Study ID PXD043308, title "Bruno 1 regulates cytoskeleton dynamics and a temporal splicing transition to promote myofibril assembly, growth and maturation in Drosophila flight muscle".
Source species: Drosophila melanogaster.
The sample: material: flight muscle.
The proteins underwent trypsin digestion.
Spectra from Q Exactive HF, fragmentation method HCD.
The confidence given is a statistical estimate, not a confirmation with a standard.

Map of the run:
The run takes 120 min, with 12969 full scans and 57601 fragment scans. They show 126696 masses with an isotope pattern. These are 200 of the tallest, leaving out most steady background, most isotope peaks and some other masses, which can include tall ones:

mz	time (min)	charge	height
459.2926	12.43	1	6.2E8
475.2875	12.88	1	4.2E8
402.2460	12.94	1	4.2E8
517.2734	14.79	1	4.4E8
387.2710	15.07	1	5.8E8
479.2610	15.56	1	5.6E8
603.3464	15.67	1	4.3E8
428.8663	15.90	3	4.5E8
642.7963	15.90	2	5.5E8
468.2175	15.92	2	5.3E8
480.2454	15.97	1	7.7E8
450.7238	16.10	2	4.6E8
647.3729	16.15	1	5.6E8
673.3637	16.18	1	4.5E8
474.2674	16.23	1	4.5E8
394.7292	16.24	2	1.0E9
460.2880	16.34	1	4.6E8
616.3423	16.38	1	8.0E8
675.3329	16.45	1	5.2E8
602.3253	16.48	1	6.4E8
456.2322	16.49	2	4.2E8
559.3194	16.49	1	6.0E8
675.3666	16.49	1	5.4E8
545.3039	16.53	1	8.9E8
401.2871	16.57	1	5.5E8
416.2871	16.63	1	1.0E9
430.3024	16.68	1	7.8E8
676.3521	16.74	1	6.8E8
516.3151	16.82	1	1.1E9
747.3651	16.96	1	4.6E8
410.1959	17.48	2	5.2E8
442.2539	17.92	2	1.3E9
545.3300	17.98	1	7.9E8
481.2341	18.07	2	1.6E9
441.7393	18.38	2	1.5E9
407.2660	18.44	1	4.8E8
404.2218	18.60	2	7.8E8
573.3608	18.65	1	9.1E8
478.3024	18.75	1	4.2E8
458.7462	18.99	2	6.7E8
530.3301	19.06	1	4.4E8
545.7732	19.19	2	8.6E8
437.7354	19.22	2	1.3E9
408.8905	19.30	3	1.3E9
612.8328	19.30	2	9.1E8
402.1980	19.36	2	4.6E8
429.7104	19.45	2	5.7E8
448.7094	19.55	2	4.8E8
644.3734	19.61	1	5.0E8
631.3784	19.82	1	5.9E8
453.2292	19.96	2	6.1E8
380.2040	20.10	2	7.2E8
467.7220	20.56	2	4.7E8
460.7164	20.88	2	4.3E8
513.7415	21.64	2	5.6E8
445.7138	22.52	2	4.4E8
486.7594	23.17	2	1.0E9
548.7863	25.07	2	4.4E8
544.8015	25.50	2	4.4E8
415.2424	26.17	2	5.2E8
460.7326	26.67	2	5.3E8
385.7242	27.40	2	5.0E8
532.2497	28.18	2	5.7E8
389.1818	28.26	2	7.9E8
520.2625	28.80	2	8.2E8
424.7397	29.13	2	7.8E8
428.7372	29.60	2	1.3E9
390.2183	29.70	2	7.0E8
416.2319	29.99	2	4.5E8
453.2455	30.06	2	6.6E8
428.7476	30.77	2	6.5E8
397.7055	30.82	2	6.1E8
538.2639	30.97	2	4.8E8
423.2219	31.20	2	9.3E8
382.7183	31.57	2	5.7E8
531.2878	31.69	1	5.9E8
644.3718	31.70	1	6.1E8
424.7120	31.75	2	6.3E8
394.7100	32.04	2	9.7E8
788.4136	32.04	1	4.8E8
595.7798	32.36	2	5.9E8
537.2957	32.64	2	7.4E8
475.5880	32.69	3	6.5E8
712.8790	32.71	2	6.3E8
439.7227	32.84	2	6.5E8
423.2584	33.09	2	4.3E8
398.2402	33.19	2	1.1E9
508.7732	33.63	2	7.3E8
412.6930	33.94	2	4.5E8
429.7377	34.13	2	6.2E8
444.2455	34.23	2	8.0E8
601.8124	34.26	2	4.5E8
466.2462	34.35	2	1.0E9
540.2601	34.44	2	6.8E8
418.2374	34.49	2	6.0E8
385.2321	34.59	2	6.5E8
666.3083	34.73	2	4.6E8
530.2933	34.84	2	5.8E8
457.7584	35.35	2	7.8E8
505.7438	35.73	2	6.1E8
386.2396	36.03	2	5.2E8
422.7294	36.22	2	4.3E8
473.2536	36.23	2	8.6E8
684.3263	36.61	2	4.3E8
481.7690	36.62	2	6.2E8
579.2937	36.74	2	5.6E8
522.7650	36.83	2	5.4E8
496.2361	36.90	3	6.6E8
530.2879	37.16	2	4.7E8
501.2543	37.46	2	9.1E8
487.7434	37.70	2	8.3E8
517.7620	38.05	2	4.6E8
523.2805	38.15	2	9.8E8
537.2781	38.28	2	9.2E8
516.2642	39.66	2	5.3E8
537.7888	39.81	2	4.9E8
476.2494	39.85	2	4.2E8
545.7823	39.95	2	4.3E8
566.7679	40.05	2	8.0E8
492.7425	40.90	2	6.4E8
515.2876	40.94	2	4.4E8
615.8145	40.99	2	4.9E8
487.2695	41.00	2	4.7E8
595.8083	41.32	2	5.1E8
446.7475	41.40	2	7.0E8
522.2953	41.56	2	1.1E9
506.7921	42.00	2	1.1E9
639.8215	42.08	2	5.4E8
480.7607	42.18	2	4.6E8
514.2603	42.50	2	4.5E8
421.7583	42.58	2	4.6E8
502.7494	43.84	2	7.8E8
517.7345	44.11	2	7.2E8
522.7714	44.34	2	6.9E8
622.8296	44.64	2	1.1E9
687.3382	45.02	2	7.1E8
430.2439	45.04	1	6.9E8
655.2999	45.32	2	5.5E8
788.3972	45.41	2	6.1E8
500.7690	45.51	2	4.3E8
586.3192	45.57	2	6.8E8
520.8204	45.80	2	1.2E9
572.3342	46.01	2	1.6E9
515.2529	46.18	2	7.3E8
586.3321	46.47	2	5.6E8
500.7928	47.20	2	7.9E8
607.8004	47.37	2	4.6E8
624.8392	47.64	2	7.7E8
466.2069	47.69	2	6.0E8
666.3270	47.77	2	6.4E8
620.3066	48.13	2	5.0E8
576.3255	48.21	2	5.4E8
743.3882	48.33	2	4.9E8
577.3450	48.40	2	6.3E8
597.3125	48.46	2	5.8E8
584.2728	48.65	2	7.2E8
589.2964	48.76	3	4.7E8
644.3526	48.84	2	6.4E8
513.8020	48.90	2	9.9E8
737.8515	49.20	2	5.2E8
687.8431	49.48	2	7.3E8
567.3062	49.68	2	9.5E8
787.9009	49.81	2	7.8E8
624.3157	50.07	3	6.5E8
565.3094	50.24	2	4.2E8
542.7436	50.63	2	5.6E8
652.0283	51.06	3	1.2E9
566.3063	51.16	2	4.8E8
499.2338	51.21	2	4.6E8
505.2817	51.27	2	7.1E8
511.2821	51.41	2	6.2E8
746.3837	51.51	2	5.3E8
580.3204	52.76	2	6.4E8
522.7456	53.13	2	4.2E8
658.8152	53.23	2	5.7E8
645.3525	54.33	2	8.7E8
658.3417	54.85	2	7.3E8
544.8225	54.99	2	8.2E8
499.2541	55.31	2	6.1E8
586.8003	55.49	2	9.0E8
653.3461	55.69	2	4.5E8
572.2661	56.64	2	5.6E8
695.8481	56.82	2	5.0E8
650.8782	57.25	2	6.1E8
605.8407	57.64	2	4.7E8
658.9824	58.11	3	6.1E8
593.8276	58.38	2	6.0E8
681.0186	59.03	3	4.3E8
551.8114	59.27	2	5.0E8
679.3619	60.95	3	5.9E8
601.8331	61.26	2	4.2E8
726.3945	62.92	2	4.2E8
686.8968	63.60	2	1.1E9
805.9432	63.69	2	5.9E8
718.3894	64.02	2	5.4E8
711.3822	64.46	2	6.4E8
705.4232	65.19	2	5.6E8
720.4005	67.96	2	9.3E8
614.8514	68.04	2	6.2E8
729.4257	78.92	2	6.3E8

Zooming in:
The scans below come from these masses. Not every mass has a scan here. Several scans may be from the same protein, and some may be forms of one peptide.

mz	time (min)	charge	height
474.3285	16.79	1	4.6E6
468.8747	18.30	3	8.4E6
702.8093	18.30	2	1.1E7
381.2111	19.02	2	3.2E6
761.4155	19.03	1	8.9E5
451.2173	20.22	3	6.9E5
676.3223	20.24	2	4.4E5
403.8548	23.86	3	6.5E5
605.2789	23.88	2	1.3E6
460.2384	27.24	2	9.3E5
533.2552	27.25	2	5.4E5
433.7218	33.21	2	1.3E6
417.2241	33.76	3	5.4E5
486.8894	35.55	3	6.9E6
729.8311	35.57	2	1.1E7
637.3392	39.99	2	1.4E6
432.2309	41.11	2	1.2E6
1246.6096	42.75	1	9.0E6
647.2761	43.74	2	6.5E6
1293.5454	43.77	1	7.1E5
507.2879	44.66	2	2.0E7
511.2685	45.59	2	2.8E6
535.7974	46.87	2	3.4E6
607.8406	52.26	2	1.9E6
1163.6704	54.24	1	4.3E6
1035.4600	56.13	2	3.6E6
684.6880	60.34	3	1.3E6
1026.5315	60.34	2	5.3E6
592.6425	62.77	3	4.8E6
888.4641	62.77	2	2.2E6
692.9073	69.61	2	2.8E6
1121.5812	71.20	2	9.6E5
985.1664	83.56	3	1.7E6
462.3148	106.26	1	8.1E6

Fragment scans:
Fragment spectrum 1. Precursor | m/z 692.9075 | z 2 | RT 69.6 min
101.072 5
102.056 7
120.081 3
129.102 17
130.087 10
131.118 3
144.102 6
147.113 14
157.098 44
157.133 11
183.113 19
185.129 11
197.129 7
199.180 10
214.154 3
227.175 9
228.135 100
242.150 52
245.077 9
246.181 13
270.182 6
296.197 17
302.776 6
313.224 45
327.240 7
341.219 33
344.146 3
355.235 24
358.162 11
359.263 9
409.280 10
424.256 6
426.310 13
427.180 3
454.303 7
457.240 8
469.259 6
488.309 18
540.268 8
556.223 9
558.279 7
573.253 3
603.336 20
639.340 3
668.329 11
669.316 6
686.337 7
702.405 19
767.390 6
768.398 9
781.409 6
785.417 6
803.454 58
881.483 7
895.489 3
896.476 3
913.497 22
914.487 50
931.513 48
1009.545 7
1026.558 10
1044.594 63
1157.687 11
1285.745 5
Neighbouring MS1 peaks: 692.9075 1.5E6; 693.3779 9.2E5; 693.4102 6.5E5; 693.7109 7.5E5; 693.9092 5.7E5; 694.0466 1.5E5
Suggested sequence: VGALLQTVDELVK
Posterior probability: 0.99
Alternatives: n/a
From: Uncharacterized protein, isoform D (Dmel\CG18304, M9PCE3)
Annotation: 101.072 imm(Q) | 102.056 imm(E) | 129.102 a2 | 130.087 y1-NH3 | 147.113 y1 | 157.098 b2 | 157.133 int AL-CO | 185.129 int AL | 199.180 int LL-CO | 214.154 int LQ-CO | 227.175 int LL | 228.135 b3 | 242.150 int LQ | 245.077 int DE | 246.181 y2 | 313.224 a4 | 341.219 b4 | 344.146 int VDE | 355.235 int LLQ | 358.162 int DEL | 359.263 y3 | 426.310 a5 | 454.303 b5 | 488.309 y4 | 603.336 y5 | 702.405 y6 | 803.454 y7 | 913.497 y8-H2O | 914.487 y8-NH3 | 931.513 y8 | 1026.558 b10 | 1044.594 y9 | 1157.687 y10 | 1285.745 y12

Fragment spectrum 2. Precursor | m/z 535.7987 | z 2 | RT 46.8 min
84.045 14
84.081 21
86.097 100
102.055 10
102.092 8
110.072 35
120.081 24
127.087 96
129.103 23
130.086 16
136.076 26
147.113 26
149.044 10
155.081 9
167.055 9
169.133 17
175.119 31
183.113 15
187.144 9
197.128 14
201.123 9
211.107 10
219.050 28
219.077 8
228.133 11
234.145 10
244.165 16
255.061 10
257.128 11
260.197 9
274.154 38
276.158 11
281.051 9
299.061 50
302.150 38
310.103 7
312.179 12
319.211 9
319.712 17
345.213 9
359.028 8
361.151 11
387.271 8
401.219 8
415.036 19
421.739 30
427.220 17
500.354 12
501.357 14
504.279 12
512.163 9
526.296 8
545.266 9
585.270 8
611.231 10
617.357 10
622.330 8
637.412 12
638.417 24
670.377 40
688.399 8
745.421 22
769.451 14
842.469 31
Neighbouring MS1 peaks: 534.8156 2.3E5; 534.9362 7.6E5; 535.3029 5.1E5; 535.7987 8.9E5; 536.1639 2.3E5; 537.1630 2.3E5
Suggested sequence: [+57.0215]-PFVPVETPK
Posterior probability: 0.85
Alternatives: n/a
From: Muscle LIM protein 60A (Mlp60A, B7YZP9)
Annotation: 84.045 imm(E-H2O) | 84.081 imm(K-NH3) | 102.055 imm(E) | 120.081 imm(F) | 127.087 a1 | 129.103 y1-H2O | 130.086 y1-NH3 | 147.113 y1 | 155.081 b1 | 244.165 y2 | 274.154 a2 | 302.150 b2 | 345.213 y3 | 401.219 b3 | 427.220 int PVET | 670.377 y6 | 769.451 y7

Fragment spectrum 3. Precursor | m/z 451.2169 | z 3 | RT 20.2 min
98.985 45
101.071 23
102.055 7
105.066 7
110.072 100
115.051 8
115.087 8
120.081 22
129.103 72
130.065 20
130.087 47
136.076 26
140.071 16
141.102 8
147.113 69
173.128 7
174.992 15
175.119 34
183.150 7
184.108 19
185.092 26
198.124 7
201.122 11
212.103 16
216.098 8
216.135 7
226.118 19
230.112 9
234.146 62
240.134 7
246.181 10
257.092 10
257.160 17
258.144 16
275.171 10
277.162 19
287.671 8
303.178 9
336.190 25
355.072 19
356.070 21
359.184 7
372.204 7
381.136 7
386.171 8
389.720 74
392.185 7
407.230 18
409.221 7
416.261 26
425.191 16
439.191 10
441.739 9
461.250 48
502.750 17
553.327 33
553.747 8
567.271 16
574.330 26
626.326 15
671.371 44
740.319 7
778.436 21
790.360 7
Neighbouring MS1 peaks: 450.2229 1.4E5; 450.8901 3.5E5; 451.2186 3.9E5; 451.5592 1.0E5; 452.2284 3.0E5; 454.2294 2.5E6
Suggested sequence: GGSQEDPQHLQR
Posterior probability: 0.99
Alternatives: n/a
From: Uncharacterized protein, isoform D (Dmel\CG18304, M9PCE3)
Annotation: 101.071 imm(Q) | 102.055 imm(E) | 110.072 imm(H) | 115.051 b2 | 175.119 y1 | 277.162 y4 2+ | 303.178 y2 | 389.720 y6 2+ | 416.261 y3 | 502.750 y8-H2O 2+ | 553.327 y4 | 567.271 y9-NH3 2+ | 778.436 y6

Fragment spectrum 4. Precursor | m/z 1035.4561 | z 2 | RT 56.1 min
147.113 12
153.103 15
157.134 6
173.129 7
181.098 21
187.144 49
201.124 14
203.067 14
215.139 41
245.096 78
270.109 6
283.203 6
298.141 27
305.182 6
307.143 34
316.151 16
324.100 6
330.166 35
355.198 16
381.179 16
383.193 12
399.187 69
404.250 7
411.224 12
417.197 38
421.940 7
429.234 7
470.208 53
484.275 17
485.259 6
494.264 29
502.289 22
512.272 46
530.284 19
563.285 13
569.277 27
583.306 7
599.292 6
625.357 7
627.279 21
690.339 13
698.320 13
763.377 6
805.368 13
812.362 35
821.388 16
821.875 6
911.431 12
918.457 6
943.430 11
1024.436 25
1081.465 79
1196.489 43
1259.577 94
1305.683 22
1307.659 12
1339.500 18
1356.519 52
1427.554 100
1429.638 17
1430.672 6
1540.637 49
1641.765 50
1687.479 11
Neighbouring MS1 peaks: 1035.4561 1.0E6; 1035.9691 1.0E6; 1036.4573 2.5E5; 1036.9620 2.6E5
Suggested sequence: TLDSIIAC[+57.0215]DGPDNEVYC[+57.0215]K
Posterior probability: 0.90
Alternatives: n/a
From: Muscle LIM protein 60A (Mlp60A, B7YZP9)
Annotation: 147.113 y1 | 173.129 int SI-CO | 187.144 a2 | 201.124 int SI | 203.067 int DS | 215.139 b2 | 270.109 int DGP | 298.141 int LDS-H2O | 307.143 y2 | 316.151 int LDS | 324.100 int YC[+57.0215] | 330.166 b3 | 399.187 b4-H2O | 417.197 b4 | 429.234 int LDSI | 470.208 y3 | 502.289 a5 | 512.272 b5-H2O | 530.284 b5 | 569.277 y4 | 625.357 b6-H2O | 698.320 y5 | 812.362 y6 | 1024.436 y8 | 1081.465 y9 | 1196.489 y10 | 1339.500 y11-NH3 | 1356.519 y11 | 1427.554 y12 | 1540.637 y13

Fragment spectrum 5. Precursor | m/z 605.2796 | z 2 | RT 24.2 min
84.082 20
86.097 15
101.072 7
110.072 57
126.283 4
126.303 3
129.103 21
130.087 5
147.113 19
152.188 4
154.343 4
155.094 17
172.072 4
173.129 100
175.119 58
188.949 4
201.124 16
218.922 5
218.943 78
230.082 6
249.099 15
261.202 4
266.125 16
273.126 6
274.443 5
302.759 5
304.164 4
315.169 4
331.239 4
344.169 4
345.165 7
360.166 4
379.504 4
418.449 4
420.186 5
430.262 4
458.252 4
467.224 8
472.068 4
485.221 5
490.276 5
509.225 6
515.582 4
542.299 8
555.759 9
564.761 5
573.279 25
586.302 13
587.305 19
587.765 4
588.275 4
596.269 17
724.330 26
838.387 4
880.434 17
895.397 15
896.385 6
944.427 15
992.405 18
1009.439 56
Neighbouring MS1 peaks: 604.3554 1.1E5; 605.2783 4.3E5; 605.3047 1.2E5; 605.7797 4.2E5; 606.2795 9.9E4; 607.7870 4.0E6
Suggested sequence: TVNGNGAEYER
Posterior probability: 0.99
Alternatives: n/a
From: Uncharacterized protein, isoform D (Dmel\CG18304, M9PCE3)
Annotation: 173.129 a2 | 175.119 y1 | 201.124 b2 | 304.164 y2 | 315.169 b3 | 467.224 y3 | 596.269 y4 | 724.330 y6 | 895.397 y8 | 992.405 y9-NH3 | 1009.439 y9

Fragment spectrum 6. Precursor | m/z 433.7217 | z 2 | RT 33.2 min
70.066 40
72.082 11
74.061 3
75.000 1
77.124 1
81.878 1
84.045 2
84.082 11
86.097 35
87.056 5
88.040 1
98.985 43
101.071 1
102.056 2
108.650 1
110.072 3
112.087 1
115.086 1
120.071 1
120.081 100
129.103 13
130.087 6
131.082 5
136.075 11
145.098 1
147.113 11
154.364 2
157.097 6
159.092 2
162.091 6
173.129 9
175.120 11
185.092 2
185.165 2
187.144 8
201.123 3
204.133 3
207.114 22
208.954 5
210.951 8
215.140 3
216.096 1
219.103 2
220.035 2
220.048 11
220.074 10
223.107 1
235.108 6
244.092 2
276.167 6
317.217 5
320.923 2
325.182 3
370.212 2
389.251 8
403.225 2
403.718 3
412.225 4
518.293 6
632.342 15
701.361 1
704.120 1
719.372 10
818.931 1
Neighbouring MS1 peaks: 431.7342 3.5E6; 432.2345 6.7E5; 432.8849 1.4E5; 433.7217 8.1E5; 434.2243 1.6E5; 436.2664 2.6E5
Suggested sequence: FSNELTR
Posterior probability: 0.99
Alternatives: n/a
From: Uncharacterized protein, isoform D (Dmel\CG18304, M9PCE3)
Annotation: 74.061 imm(T) | 84.045 imm(E-H2O) | 86.097 imm(L/I) | 87.056 imm(N) | 102.056 imm(E) | 112.087 imm(R-NH3) | 120.081 imm(F) | 175.120 y1 | 187.144 int LT-CO | 207.114 a2 | 215.140 int LT | 235.108 b2 | 244.092 int NE | 276.167 y2 | 389.251 y3 | 518.293 y4 | 632.342 y5 | 701.361 y6-H2O | 719.372 y6

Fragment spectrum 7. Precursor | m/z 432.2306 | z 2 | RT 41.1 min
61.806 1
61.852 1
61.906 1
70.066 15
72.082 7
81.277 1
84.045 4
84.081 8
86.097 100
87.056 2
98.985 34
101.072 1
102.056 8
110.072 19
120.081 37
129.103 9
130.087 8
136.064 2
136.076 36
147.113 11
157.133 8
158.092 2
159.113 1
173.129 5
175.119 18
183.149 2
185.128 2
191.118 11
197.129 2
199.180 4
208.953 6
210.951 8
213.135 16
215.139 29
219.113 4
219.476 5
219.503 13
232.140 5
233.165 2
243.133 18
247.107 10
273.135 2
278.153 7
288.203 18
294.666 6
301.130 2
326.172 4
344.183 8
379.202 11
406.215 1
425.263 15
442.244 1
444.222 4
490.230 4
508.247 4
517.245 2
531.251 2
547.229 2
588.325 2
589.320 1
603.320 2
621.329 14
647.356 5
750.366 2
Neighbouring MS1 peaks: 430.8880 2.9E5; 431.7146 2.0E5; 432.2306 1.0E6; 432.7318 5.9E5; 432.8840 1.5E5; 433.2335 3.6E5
Suggested sequence: LELETMK
Posterior probability: 0.98
Alternatives: n/a
From: Uncharacterized protein, isoform D (Dmel\CG18304, M9PCE3)
Annotation: 84.045 imm(E-H2O) | 84.081 imm(K-NH3) | 86.097 imm(L/I) | 102.056 imm(E) | 129.103 y1-H2O | 130.087 y1-NH3 | 147.113 y1 | 215.139 a2 | 243.133 b2 | 278.153 y2 | 326.172 int LET-H2O | 344.183 int LET | 379.202 y3 | 490.230 y4-H2O | 508.247 y4 | 603.320 y5-H2O | 621.329 y5 | 750.366 y6

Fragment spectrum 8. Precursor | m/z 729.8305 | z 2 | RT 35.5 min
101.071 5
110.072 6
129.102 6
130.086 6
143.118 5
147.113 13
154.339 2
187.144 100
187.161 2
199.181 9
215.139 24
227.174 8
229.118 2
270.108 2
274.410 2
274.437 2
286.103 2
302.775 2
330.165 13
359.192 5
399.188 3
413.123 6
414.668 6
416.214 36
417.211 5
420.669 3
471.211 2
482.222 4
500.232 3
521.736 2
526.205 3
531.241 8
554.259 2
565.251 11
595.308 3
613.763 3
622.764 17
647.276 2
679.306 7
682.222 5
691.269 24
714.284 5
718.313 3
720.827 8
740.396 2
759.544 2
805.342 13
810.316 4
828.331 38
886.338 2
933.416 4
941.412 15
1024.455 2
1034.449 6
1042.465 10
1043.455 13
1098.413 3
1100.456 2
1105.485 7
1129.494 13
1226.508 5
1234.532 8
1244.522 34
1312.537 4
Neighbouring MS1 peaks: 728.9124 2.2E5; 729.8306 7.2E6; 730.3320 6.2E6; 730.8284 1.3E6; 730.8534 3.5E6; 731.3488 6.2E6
Suggested sequence: TLDSTLHC[+57.0215]DGPDK
Posterior probability: 0.99
Alternatives: n/a
From: Muscle LIM protein 60A (Mlp60A, B7YZP9)
Annotation: 110.072 imm(H) | 129.102 y1-H2O | 130.086 y1-NH3 | 147.113 y1 | 187.144 a2 | 215.139 b2 | 229.118 int LD | 270.108 int DGP | 330.165 b3 | 359.192 y3 | 399.188 b4-H2O | 413.123 int HC[+57.0215]D | 414.668 y7 2+ | 416.214 y4 | 471.211 y8 2+ | 500.232 b5-H2O | 521.736 y9 2+ | 526.205 int LHC[+57.0215]D | 531.241 y5 | 565.251 y10 2+ | 613.763 y11-H2O 2+ | 622.764 y11 2+ | 679.306 y12 2+ | 691.269 y6 | 720.827 precursor-H2O 2+ | 810.316 y7-H2O | 828.331 y7 | 941.412 y8 | 1024.455 y9-H2O | 1042.465 y9 | 1043.455 b9 | 1129.494 y10 | 1226.508 y11-H2O | 1244.522 y11 | 1312.537 b12

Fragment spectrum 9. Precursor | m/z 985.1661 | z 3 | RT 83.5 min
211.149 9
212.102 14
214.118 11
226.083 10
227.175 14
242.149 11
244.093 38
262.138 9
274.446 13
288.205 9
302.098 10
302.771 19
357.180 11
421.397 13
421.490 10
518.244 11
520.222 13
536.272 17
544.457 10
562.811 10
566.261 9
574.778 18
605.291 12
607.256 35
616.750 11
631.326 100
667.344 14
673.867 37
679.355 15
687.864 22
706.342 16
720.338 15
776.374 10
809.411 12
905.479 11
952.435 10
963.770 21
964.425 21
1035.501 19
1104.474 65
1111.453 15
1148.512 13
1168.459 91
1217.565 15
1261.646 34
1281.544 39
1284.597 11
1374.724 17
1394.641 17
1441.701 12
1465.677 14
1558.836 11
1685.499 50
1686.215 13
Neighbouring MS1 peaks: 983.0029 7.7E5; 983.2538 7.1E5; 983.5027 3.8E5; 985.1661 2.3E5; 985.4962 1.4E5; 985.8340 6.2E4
Suggested sequence: LASMDTASNRTAASEALNLQQKLNEM[+15.9949]K at M+2
Posterior probability: 0.30
Alternatives: n/a
From: Uncharacterized protein, isoform D (Dmel\CG18304, M9PCE3), if the peptide is right
Annotation: 212.102 y3 2+ | 566.261 b11-NH3 2+ | 574.778 b11 2+ | 631.326 y10 2+ | 679.355 y11-NH3 2+ | 687.864 y11 2+ | 1148.512 b11 | 1261.646 y10 | 1374.724 y11 | 1394.641 b26-NH3 2+

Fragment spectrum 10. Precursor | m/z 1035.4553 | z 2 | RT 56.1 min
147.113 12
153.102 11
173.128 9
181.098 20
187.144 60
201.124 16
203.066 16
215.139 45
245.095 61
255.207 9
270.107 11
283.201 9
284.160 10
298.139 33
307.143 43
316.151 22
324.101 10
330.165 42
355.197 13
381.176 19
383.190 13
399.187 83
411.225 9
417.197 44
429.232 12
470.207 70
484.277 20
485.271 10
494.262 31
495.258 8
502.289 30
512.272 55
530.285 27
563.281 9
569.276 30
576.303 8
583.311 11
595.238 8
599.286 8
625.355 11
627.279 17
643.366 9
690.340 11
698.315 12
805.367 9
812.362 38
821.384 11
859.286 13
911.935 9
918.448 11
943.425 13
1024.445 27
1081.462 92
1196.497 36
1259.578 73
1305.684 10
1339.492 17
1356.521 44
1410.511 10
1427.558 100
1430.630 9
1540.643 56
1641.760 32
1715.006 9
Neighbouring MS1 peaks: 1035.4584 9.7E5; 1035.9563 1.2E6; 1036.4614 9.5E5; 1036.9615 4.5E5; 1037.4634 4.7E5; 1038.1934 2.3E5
Same precursor as scan 4 and at about the same time. Recurring here: that scan's y5, y6, y8, y9, y10, y11, y12 and y13.
Suggested sequence: TLDSIIAC[+57.0215]DGPDNEVYC[+57.0215]K
Posterior probability: 0.90
Alternatives: n/a
From: Muscle LIM protein 60A (Mlp60A, B7YZP9)
Annotation: 147.113 y1 | 173.128 int SI-CO | 187.144 a2 | 201.124 int SI | 203.066 int DS | 215.139 b2 | 270.107 int DGP | 298.139 int LDS-H2O | 307.143 y2 | 316.151 int LDS | 324.101 int YC[+57.0215] | 330.165 b3 | 399.187 b4-H2O | 417.197 b4 | 429.232 int LDSI | 470.207 y3 | 502.289 a5 | 512.272 b5-H2O | 530.285 b5 | 569.276 y4 | 625.355 b6-H2O | 643.366 b6 | 698.315 y5 | 812.362 y6 | 1024.445 y8 | 1081.462 y9 | 1196.497 y10 | 1339.492 y11-NH3 | 1356.521 y11 | 1427.558 y12 | 1540.643 y13

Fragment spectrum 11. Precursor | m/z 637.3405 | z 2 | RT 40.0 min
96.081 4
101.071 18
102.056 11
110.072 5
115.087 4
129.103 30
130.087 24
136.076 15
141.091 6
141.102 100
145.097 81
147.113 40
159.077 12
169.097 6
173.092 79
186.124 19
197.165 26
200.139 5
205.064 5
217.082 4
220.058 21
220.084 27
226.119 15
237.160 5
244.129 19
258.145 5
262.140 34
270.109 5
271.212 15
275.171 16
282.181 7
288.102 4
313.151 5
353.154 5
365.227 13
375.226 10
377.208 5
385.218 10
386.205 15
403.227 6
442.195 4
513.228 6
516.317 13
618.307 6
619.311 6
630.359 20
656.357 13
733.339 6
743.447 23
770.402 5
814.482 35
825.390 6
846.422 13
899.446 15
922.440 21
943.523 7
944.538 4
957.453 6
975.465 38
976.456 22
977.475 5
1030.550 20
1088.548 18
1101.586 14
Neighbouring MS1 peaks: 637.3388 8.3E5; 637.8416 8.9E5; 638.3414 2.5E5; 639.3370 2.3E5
Suggested sequence: TAASEALNLQQK
Posterior probability: 0.99
Alternatives: n/a
From: Uncharacterized protein, isoform D (Dmel\CG18304, M9PCE3)
Annotation: 101.071 imm(Q) | 102.056 imm(E) | 129.103 y1-H2O | 130.087 y1-NH3 | 145.097 a2 | 147.113 y1 | 159.077 int AS | 173.092 b2 | 217.082 int SE | 226.119 b3-H2O | 244.129 b3 | 258.145 y2-NH3 | 275.171 y2 | 313.151 b4-H2O | 385.218 y3-H2O | 386.205 y3-NH3 | 403.227 y3 | 442.195 b5-H2O | 513.228 b6-H2O | 516.317 y4 | 630.359 y5 | 743.447 y6 | 814.482 y7 | 943.523 y8 | 1030.550 y9 | 1101.586 y10

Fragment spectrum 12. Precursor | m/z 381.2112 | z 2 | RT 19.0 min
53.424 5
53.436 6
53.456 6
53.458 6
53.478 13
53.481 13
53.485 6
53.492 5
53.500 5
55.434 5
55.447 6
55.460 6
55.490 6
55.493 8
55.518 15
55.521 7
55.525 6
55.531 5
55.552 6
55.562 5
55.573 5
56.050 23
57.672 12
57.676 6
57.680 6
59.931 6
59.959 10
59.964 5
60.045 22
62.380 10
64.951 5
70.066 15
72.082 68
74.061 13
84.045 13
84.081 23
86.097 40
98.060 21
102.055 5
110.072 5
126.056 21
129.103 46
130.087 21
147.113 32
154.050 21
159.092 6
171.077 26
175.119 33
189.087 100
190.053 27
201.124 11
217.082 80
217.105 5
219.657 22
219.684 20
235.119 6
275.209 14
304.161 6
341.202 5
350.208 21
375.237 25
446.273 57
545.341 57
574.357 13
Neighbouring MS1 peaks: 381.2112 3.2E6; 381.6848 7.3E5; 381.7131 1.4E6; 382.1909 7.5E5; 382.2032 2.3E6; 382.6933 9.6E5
Suggested sequence: SEVATVR
Posterior probability: 0.95
Alternatives: n/a
From: Uncharacterized protein, isoform D (Dmel\CG18304, M9PCE3)
Annotation: 60.045 a1 | 72.082 imm(V) | 74.061 imm(T) | 84.045 imm(E-H2O) | 102.055 imm(E) | 175.119 y1 | 189.087 a2 | 217.082 b2 | 375.237 y3 | 446.273 y4 | 545.341 y5

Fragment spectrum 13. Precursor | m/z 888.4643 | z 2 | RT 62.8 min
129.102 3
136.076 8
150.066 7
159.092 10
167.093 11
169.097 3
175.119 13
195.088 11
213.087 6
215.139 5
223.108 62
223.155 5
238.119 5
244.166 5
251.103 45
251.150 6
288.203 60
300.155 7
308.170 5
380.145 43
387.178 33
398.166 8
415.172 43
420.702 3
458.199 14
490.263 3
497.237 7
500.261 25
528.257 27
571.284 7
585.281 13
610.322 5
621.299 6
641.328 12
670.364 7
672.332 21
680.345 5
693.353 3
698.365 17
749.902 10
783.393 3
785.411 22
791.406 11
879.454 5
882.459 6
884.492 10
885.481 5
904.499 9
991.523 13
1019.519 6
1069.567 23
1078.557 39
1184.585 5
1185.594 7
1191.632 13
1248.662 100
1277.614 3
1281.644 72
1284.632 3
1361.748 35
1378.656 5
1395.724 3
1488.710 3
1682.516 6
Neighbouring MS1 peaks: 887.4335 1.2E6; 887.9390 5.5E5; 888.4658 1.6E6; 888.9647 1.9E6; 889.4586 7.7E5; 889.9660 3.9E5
Suggested sequence: GYGHIGISSLGLMSDIR
Posterior probability: 0.99
Alternatives: n/a
From: Muscle LIM protein 60A (Mlp60A, B7YZP9)
Annotation: 136.076 imm(Y) | 167.093 int GH-CO | 175.119 y1 | 195.088 int GH | 223.155 int HI-CO | 251.150 int HI | 288.203 y2 | 308.170 int GHI | 387.178 a4 | 415.172 b4 | 490.263 y4 | 500.261 a5 | 528.257 b5 | 585.281 b6 | 621.299 y5 | 670.364 a7 | 680.345 b7-H2O | 698.365 b7 | 749.902 y14 2+ | 791.406 y7 | 879.454 precursor-H2O 2+ | 904.499 y8 | 991.523 y9 | 1078.557 y10 | 1191.632 y11 | 1248.662 y12 | 1361.748 y13 | 1488.710 b15

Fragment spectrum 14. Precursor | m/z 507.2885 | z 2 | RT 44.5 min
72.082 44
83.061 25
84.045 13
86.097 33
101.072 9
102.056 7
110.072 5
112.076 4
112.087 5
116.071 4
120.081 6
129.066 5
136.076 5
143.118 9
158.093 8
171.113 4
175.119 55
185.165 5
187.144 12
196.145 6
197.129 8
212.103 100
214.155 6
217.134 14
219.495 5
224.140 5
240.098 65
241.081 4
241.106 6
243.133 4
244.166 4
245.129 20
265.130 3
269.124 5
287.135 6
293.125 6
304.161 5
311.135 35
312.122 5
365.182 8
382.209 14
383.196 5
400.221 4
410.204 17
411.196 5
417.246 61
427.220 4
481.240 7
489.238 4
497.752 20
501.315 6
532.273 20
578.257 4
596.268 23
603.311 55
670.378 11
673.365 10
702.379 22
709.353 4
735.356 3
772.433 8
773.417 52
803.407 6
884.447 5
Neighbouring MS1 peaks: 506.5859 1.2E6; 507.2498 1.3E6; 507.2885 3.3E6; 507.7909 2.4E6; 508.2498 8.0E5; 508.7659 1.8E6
Suggested sequence: PFVPVETPK
Posterior probability: 0.45
Alternatives: QLVGDINVR [0.20]
Different peptides fit this precursor.
From: Muscle LIM protein 60A (Mlp60A, B7YZP9), if the peptide is right
Annotation, assuming the first: 72.082 imm(V) | 84.045 imm(E-H2O) | 102.056 imm(E) | 120.081 imm(F) | 217.134 a2 | 244.166 y2 | 245.129 b2 | 670.378 y6

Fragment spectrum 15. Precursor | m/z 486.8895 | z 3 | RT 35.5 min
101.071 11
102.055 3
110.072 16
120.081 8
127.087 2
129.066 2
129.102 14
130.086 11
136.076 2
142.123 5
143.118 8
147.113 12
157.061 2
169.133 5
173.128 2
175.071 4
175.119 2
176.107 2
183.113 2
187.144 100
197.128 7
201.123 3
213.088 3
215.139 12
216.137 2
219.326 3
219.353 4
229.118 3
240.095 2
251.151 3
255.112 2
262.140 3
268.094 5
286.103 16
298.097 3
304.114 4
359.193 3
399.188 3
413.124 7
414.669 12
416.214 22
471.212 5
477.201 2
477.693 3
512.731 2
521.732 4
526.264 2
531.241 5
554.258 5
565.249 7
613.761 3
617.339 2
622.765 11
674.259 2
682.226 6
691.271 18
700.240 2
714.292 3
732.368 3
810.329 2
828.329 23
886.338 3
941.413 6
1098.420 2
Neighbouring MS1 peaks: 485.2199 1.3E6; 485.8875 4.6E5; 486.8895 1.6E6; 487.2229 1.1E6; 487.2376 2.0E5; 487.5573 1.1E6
The same neutral mass as scan 8, at another charge and at about the same time. Shared peaks include that scan's y6, y7, y7 2+, y8, y8 2+, y9 2+, y10 2+ and y11 2+.
Suggested sequence: TLDSTLHC[+57.0215]DGPDK
Posterior probability: 0.99
Alternatives: n/a
From: Muscle LIM protein 60A (Mlp60A, B7YZP9)
Annotation: 110.072 imm(H) | 129.102 y1-H2O | 130.086 y1-NH3 | 147.113 y1 | 187.144 a2 | 197.128 b2-H2O | 201.123 int LD-CO | 213.088 int PD | 215.139 b2 | 229.118 int LD | 251.151 int LH | 262.140 y2 | 286.103 int DST-H2O | 298.097 int HC[+57.0215] | 304.114 int DST | 359.193 y3 | 399.188 b4-H2O | 413.124 int HC[+57.0215]D | 414.669 y7 2+ | 416.214 y4 | 471.212 y8 2+ | 512.731 y9-H2O 2+ | 521.732 y9 2+ | 531.241 y5 | 565.249 y10 2+ | 613.761 y11-H2O 2+ | 622.765 y11 2+ | 691.271 y6 | 828.329 y7 | 941.413 y8

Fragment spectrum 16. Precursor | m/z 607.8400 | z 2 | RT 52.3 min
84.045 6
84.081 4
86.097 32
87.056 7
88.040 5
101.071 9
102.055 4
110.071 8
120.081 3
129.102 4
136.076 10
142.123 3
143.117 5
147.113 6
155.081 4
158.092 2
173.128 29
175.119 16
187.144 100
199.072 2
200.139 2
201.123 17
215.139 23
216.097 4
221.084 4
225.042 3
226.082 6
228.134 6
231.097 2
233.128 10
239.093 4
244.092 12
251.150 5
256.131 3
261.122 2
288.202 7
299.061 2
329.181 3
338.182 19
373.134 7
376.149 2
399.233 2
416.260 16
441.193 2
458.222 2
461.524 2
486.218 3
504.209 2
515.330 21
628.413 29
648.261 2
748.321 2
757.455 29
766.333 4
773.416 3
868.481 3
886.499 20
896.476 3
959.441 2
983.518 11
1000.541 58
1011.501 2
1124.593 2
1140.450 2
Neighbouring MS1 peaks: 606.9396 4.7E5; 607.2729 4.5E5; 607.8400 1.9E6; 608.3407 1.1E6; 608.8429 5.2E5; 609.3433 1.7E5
Suggested sequence: TLNEELVQLR
Posterior probability: 0.99
Alternatives: n/a
From: Uncharacterized protein, isoform D (Dmel\CG18304, M9PCE3)
Annotation: 84.045 imm(E-H2O) | 86.097 imm(L/I) | 87.056 imm(N) | 101.071 imm(Q) | 102.055 imm(E) | 158.092 y1-NH3 | 175.119 y1 | 187.144 a2 | 200.139 int LN-CO | 215.139 b2 | 216.097 int NE-CO | 226.082 int NE-H2O | 228.134 int LN | 244.092 int NE | 288.202 y2 | 329.181 b3 | 373.134 int NEE | 399.233 y3-NH3 | 416.260 y3 | 441.193 b4-NH3 | 458.222 b4 | 486.218 int LNEE | 515.330 y4 | 628.413 y5 | 757.455 y6 | 868.481 y7-H2O | 886.499 y7 | 983.518 y8-NH3 | 1000.541 y8

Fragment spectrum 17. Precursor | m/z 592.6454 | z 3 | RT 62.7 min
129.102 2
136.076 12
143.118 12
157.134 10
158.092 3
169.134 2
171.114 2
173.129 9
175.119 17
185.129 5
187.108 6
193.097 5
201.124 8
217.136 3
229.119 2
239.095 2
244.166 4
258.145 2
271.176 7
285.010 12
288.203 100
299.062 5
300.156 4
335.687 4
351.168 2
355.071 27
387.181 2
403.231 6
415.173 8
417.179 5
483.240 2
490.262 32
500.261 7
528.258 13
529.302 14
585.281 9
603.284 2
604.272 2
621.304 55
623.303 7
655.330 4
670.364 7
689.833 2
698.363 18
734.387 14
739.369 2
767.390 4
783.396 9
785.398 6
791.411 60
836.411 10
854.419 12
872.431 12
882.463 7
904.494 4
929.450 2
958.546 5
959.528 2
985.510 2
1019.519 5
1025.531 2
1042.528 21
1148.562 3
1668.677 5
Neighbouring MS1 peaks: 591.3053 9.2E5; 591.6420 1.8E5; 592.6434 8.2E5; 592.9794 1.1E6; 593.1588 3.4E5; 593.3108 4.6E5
Same neutral mass as scan 13, in a different charge state and at about the same time. The peaks in common include that scan's b6, b7, y1, y2, y4, y5, y7 and y8.
Suggested sequence: GYGHIGISSLGLMSDIR
Posterior probability: 0.99
Alternatives: n/a
From: Muscle LIM protein 60A (Mlp60A, B7YZP9)
Annotation: 136.076 imm(Y) | 143.118 int IG-CO | 158.092 y1-NH3 | 171.114 int IG | 173.129 int IS-CO | 175.119 y1 | 193.097 a2 | 201.124 int IS | 229.119 int DI | 258.145 int GIS | 271.176 y2-NH3 | 288.203 y2 | 387.181 a4 | 403.231 y3 | 415.173 b4 | 490.262 y4 | 500.261 a5 | 528.258 b5 | 585.281 b6 | 604.272 y5-NH3 | 621.304 y5 | 670.364 a7 | 698.363 b7 | 734.387 y6 | 767.390 b8-H2O | 785.398 b8 | 791.411 y7 | 854.419 b9-H2O | 872.431 b9 | 904.494 y8 | 985.510 b10 | 1042.528 b11

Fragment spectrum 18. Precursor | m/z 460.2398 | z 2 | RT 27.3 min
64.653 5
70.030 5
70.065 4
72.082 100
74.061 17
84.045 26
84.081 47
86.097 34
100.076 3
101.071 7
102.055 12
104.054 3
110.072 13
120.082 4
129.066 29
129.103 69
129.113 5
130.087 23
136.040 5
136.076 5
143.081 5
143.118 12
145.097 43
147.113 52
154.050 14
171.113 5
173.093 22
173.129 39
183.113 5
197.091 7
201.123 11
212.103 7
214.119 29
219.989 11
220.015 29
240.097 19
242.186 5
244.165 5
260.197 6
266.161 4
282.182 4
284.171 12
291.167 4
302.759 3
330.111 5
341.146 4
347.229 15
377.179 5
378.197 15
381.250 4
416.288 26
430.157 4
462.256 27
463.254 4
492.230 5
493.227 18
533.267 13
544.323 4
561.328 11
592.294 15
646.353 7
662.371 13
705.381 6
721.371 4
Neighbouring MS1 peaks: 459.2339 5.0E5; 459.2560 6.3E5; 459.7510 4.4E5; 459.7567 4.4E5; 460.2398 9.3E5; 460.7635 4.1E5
Suggested sequence: EQTVDSLK
Posterior probability: 0.98
Alternatives: n/a
From: Uncharacterized protein, isoform D (Dmel\CG18304, M9PCE3)
Annotation: 72.082 imm(V) | 74.061 imm(T) | 84.045 imm(E-H2O) | 84.081 imm(K-NH3) | 86.097 imm(L/I) | 101.071 imm(Q) | 102.055 a1 | 129.103 y1-H2O | 130.087 y1-NH3 | 147.113 y1 | 240.097 b2-H2O | 242.186 y2-H2O | 260.197 y2 | 341.146 b3-H2O | 347.229 y3 | 462.256 y4 | 561.328 y5 | 662.371 y6

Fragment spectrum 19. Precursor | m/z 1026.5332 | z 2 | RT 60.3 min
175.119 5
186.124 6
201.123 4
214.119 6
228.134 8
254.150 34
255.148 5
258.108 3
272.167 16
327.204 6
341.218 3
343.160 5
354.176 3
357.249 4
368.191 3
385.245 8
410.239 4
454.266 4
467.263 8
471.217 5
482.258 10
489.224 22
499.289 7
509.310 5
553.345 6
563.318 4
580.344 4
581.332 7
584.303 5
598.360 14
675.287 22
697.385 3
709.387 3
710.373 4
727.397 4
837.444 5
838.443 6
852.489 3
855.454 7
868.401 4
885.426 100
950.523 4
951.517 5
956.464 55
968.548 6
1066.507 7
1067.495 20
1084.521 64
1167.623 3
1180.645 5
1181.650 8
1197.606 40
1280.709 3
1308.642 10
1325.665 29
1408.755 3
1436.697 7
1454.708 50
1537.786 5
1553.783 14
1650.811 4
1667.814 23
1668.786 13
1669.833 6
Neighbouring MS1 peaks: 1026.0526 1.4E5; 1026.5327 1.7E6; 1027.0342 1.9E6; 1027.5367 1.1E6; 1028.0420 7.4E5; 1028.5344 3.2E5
Suggested sequence: ASIINVEQIQAPIGEGC[+57.0215]PR
Posterior probability: 0.99
Alternatives: n/a
From: Muscle LIM protein 60A (Mlp60A, B7YZP9)
Annotation: 175.119 y1 | 186.124 int NV-CO | 201.123 int SI | 214.119 int NV | 228.134 int IN | 254.150 b3-H2O | 255.148 y2-NH3 | 258.108 int EQ | 327.204 int INV | 341.218 int IIN | 343.160 int NVE | 357.249 a4 | 385.245 b4 | 410.239 int IQAP | 471.217 y4-H2O | 482.258 b5-NH3 | 489.224 y4 | 499.289 b5 | 580.344 b6-H2O | 581.332 b6-NH3 | 598.360 b6 | 675.287 y6 | 709.387 b7-H2O | 710.373 b7-NH3 | 727.397 b7 | 837.444 b8-H2O | 855.454 b8 | 868.401 y8-NH3 | 885.426 y8 | 950.523 b9-H2O | 951.517 b9-NH3 | 956.464 y9 | 968.548 b9 | 1066.507 y10-H2O | 1067.495 y10-NH3 | 1084.521 y10 | 1197.606 y11 | 1308.642 y12-NH3 | 1325.665 y12 | 1436.697 y13-H2O | 1454.708 y13 | 1553.783 y14 | 1667.814 y15

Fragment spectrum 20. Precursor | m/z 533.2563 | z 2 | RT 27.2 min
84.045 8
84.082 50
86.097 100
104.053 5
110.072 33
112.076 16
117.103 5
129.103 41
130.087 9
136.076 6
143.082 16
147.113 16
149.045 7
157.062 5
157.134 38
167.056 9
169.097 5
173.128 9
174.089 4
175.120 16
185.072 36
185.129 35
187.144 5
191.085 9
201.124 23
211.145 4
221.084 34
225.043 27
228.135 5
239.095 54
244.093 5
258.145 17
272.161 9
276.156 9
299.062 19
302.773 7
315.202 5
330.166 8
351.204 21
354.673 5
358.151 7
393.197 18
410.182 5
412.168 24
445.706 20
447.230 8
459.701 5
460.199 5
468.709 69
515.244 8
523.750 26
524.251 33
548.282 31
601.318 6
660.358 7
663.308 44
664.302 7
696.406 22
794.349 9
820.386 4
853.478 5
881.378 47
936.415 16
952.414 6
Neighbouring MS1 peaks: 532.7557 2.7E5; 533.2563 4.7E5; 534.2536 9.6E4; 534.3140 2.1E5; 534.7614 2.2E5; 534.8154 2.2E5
Suggested sequence: LASMDTASNR
Posterior probability: 0.99
Alternatives: n/a
From: Uncharacterized protein, isoform D (Dmel\CG18304, M9PCE3)
Annotation: 86.097 imm(L/I) | 104.053 imm(M) | 157.134 a2 | 175.120 y1 | 185.129 b2 | 272.161 b3 | 447.230 y4 | 524.251 precursor-H2O 2+ | 548.282 y5 | 663.308 y6 | 794.349 y7 | 881.378 y8 | 952.414 y9

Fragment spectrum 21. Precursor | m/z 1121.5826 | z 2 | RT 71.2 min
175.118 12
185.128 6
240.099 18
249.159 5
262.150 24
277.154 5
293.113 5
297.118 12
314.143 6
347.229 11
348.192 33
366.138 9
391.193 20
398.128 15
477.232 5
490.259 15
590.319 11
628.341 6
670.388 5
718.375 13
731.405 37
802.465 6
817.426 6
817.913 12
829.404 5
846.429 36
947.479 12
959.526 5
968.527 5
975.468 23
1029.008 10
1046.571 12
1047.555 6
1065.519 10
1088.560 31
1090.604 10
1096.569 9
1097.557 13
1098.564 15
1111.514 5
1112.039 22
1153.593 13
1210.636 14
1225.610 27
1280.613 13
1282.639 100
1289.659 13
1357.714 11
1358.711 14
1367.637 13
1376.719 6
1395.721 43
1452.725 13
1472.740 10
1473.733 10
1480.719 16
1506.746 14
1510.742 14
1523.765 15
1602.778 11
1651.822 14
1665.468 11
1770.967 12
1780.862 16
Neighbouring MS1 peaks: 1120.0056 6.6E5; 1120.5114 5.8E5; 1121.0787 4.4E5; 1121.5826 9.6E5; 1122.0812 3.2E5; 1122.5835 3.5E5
Suggested sequence: IAYLEQQIGHLEDQLVESR at M+1
Posterior probability: 0.99
Alternatives: n/a
From: Uncharacterized protein, isoform D (Dmel\CG18304, M9PCE3)
Annotation: 175.118 y1 | 185.128 b2 | 249.159 int YL-CO | 262.150 y2 | 277.154 int YL | 348.192 b3 | 391.193 y3 | 477.232 int AYLE | 490.259 y4 | 590.319 b5 | 718.375 b6 | 731.405 y6 | 817.426 y14-H2O 2+ | 817.913 y14-NH3 2+ | 829.404 b7-NH3 | 846.429 b7 | 947.479 y16 2+ | 959.526 b8 | 975.468 y8 | 1029.008 y17 2+ | 1088.560 y9 | 1153.593 b10 | 1225.610 y10 | 1282.639 y11 | 1395.721 b12 | 1506.746 y13-NH3 | 1510.742 b13 | 1523.765 y13 | 1651.822 y14 | 1780.862 y15

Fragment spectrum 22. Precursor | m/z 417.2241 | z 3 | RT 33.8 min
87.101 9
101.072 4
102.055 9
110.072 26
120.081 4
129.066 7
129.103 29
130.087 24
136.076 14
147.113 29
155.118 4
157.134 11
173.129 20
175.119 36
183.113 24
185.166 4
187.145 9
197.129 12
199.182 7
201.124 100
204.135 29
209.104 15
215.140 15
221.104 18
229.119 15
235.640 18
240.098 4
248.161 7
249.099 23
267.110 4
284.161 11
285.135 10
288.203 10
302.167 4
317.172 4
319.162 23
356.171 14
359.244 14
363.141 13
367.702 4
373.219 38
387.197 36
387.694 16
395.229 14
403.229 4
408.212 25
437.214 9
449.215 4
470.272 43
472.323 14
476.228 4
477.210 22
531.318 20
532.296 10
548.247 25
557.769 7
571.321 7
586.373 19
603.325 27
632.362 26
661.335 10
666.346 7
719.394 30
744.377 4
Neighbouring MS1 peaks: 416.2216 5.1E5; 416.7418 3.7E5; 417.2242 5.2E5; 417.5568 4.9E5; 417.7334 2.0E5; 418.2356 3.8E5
Suggested sequence: EVEHAITPPTR
Posterior probability: 0.99
Alternatives: n/a
From: Uncharacterized protein, isoform D (Dmel\CG18304, M9PCE3)
Annotation: 102.055 a1 | 110.072 imm(H) | 175.119 y1 | 201.124 a2 | 229.119 b2 | 235.640 y4 2+ | 373.219 y3 | 437.214 int VEHA | 470.272 y4 | 477.210 b4-H2O | 548.247 b5-H2O | 571.321 y5 | 661.335 b6-H2O

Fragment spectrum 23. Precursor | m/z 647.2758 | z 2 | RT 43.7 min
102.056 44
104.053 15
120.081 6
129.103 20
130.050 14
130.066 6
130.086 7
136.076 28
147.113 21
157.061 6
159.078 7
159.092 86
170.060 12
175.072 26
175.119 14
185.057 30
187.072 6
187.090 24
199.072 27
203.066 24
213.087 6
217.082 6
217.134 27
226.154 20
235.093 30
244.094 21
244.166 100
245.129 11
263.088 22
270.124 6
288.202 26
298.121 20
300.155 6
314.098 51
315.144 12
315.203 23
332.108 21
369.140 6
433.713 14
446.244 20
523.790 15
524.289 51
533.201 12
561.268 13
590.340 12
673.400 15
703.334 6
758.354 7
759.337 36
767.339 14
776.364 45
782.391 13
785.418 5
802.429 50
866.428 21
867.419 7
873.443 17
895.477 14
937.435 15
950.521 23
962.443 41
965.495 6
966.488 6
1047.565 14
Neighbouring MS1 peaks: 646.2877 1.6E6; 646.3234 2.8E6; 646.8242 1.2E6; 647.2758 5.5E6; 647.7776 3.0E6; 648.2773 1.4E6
Suggested sequence: DSEWQSDMAPK
Posterior probability: 0.99
Alternatives: n/a
From: Muscle LIM protein 60A (Mlp60A, B7YZP9)
Annotation: 102.056 imm(E) | 104.053 imm(M) | 129.103 y1-H2O | 130.086 y1-NH3 | 147.113 y1 | 159.092 imm(W) | 175.072 a2 | 185.057 b2-H2O | 199.072 int SE-H2O | 203.066 b2 | 217.082 int SE | 226.154 y2-H2O | 244.166 y2 | 314.098 b3-H2O | 315.144 int WQ | 315.203 y3 | 332.108 b3 | 446.244 y4 | 561.268 y5 | 758.354 y7-H2O | 759.337 y7-NH3 | 776.364 y7 | 962.443 y8

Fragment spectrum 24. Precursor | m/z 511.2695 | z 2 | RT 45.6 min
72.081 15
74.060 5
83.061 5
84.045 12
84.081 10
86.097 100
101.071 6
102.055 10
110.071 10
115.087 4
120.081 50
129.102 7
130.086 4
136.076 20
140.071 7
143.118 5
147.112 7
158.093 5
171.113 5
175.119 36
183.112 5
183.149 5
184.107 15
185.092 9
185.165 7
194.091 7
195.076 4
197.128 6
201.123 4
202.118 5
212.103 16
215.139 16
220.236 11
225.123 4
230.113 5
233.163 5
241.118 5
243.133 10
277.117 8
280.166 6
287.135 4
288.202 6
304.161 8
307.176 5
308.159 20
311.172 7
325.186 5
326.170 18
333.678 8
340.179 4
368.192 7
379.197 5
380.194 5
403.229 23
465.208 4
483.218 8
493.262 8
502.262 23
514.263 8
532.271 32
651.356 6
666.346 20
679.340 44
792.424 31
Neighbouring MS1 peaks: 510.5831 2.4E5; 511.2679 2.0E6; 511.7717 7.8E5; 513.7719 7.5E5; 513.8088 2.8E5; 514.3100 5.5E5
Suggested sequence: QTLFEVER
Posterior probability: 0.99
Alternatives: n/a
From: Uncharacterized protein, isoform D (Dmel\CG18304, M9PCE3)
Annotation: 72.081 imm(V) | 74.060 imm(T) | 84.045 imm(E-H2O) | 86.097 imm(L/I) | 101.071 a1 | 102.055 imm(E) | 120.081 imm(F) | 158.093 y1-NH3 | 175.119 y1 | 197.128 int TL-H2O | 202.118 a2 | 212.103 b2-H2O | 215.139 int TL | 230.113 b2 | 277.117 int FE | 287.135 y2-NH3 | 304.161 y2 | 325.186 b3-H2O | 326.170 b3-NH3 | 403.229 y3 | 502.262 precursor-H2O 2+ | 514.263 y4-H2O | 532.271 y4 | 679.340 y5 | 792.424 y6

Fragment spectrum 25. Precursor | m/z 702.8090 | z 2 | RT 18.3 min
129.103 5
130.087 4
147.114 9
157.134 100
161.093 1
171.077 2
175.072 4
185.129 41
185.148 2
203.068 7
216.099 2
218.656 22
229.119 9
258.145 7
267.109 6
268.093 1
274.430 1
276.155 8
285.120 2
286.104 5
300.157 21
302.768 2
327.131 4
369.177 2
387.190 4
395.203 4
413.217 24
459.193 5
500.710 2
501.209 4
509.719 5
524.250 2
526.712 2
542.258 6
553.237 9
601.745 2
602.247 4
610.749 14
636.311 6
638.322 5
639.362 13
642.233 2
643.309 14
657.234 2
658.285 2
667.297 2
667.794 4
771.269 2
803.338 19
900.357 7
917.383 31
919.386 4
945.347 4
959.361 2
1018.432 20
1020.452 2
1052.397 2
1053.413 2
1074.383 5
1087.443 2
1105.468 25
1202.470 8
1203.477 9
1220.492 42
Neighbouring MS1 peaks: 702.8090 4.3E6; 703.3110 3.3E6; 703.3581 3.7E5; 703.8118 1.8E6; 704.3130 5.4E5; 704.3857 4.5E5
Suggested sequence: ALDSTNC[+57.0215]TEHEK
Posterior probability: 0.99
Alternatives: n/a
From: Muscle LIM protein 60A (Mlp60A, B7YZP9)
Annotation: 129.103 y1-H2O | 130.087 y1-NH3 | 147.114 y1 | 157.134 a2 | 175.072 int DS-CO | 185.129 b2 | 203.068 int DS | 216.099 int TN | 229.119 int LD | 258.145 y2-H2O | 267.109 int EH | 276.155 y2 | 300.157 b3 | 369.177 b4-H2O | 387.190 b4 | 395.203 y3-H2O | 413.217 y3 | 459.193 y7 2+ | 500.710 y8-H2O 2+ | 501.209 y8-NH3 2+ | 509.719 y8 2+ | 524.250 y4-H2O | 542.258 y4 | 553.237 y9 2+ | 601.745 y10-H2O 2+ | 610.749 y10 2+ | 643.309 y5 | 658.285 y11-H2O 2+ | 667.297 y11 2+ | 803.338 y6 | 900.357 y7-NH3 | 917.383 y7 | 1018.432 y8 | 1087.443 y9-H2O | 1105.468 y9 | 1202.470 y10-H2O | 1203.477 y10-NH3 | 1220.492 y10

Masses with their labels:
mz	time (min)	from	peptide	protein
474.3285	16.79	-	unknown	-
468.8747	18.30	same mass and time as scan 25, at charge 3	ALDSTNC[+57.0215]TEHEK	Mlp60A
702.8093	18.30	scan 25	ALDSTNC[+57.0215]TEHEK	Mlp60A
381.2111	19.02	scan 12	SEVATVR	Uncharacterized protein, isoform D (M9PCE3)
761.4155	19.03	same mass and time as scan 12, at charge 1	SEVATVR	Uncharacterized protein, isoform D (M9PCE3)
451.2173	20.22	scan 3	GGSQEDPQHLQR	Uncharacterized protein, isoform D (M9PCE3)
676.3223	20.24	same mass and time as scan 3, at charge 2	GGSQEDPQHLQR	Uncharacterized protein, isoform D (M9PCE3)
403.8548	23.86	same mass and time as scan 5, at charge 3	TVNGNGAEYER	Uncharacterized protein, isoform D (M9PCE3)
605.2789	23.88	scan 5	TVNGNGAEYER	Uncharacterized protein, isoform D (M9PCE3)
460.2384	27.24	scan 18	EQTVDSLK	Uncharacterized protein, isoform D (M9PCE3)
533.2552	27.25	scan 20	LASMDTASNR	Uncharacterized protein, isoform D (M9PCE3)
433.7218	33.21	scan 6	FSNELTR	Uncharacterized protein, isoform D (M9PCE3)
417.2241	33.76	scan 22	EVEHAITPPTR	Uncharacterized protein, isoform D (M9PCE3)
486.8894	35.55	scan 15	TLDSTLHC[+57.0215]DGPDK	Mlp60A
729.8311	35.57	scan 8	TLDSTLHC[+57.0215]DGPDK	Mlp60A
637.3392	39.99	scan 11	TAASEALNLQQK	Uncharacterized protein, isoform D (M9PCE3)
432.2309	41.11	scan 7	LELETMK	Uncharacterized protein, isoform D (M9PCE3)
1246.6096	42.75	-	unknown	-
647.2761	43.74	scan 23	DSEWQSDMAPK	Mlp60A
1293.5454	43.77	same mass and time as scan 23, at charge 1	DSEWQSDMAPK	Mlp60A
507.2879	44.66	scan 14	PFVPVETPK (only a guess)	Mlp60A, if the peptide is right
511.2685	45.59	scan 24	QTLFEVER	Uncharacterized protein, isoform D (M9PCE3)
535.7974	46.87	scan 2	[+57.0215]-PFVPVETPK	Mlp60A
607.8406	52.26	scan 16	TLNEELVQLR	Uncharacterized protein, isoform D (M9PCE3)
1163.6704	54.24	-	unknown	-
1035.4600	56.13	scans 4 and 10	TLDSIIAC[+57.0215]DGPDNEVYC[+57.0215]K	Mlp60A
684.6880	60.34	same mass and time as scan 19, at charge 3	ASIINVEQIQAPIGEGC[+57.0215]PR	Mlp60A
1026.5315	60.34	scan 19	ASIINVEQIQAPIGEGC[+57.0215]PR	Mlp60A
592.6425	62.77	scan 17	GYGHIGISSLGLMSDIR	Mlp60A
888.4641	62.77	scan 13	GYGHIGISSLGLMSDIR	Mlp60A
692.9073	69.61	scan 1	VGALLQTVDELVK	Uncharacterized protein, isoform D (M9PCE3)
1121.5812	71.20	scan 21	IAYLEQQIGHLEDQLVESR at M+1	Uncharacterized protein, isoform D (M9PCE3)
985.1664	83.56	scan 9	LASMDTASNRTAASEALNLQQKLNEM[+15.9949]K at M+2 (only a guess)	Uncharacterized protein, isoform D (M9PCE3), if the peptide is right
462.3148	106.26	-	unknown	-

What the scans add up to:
- Scans 1, 3, 5, 6, 7, 11, 12, 16, 18, 20, 21, 22 and 24: 13 peptides of Uncharacterized protein, isoform D (Dmel\CG18304, M9PCE3). These scans cover residues 154-164, 362-368, 386-407, 544-550, 591-602, 837-846, 853-860, 1224-1234, 1316-1322, 1391-1409, 1487-1494 and 1574-1586 of its 1901 residues. Scan 9 may belong here too.
- Scans 2, 4, 8, 10, 13, 15, 17, 19, 23 and 25: 7 peptides of Muscle LIM protein 60A (Mlp60A, B7YZP9). These scans cover residues 2-10, 44-55, 141-153, 169-215 and 246-263 of its 486 residues. Scan 14 may belong here too.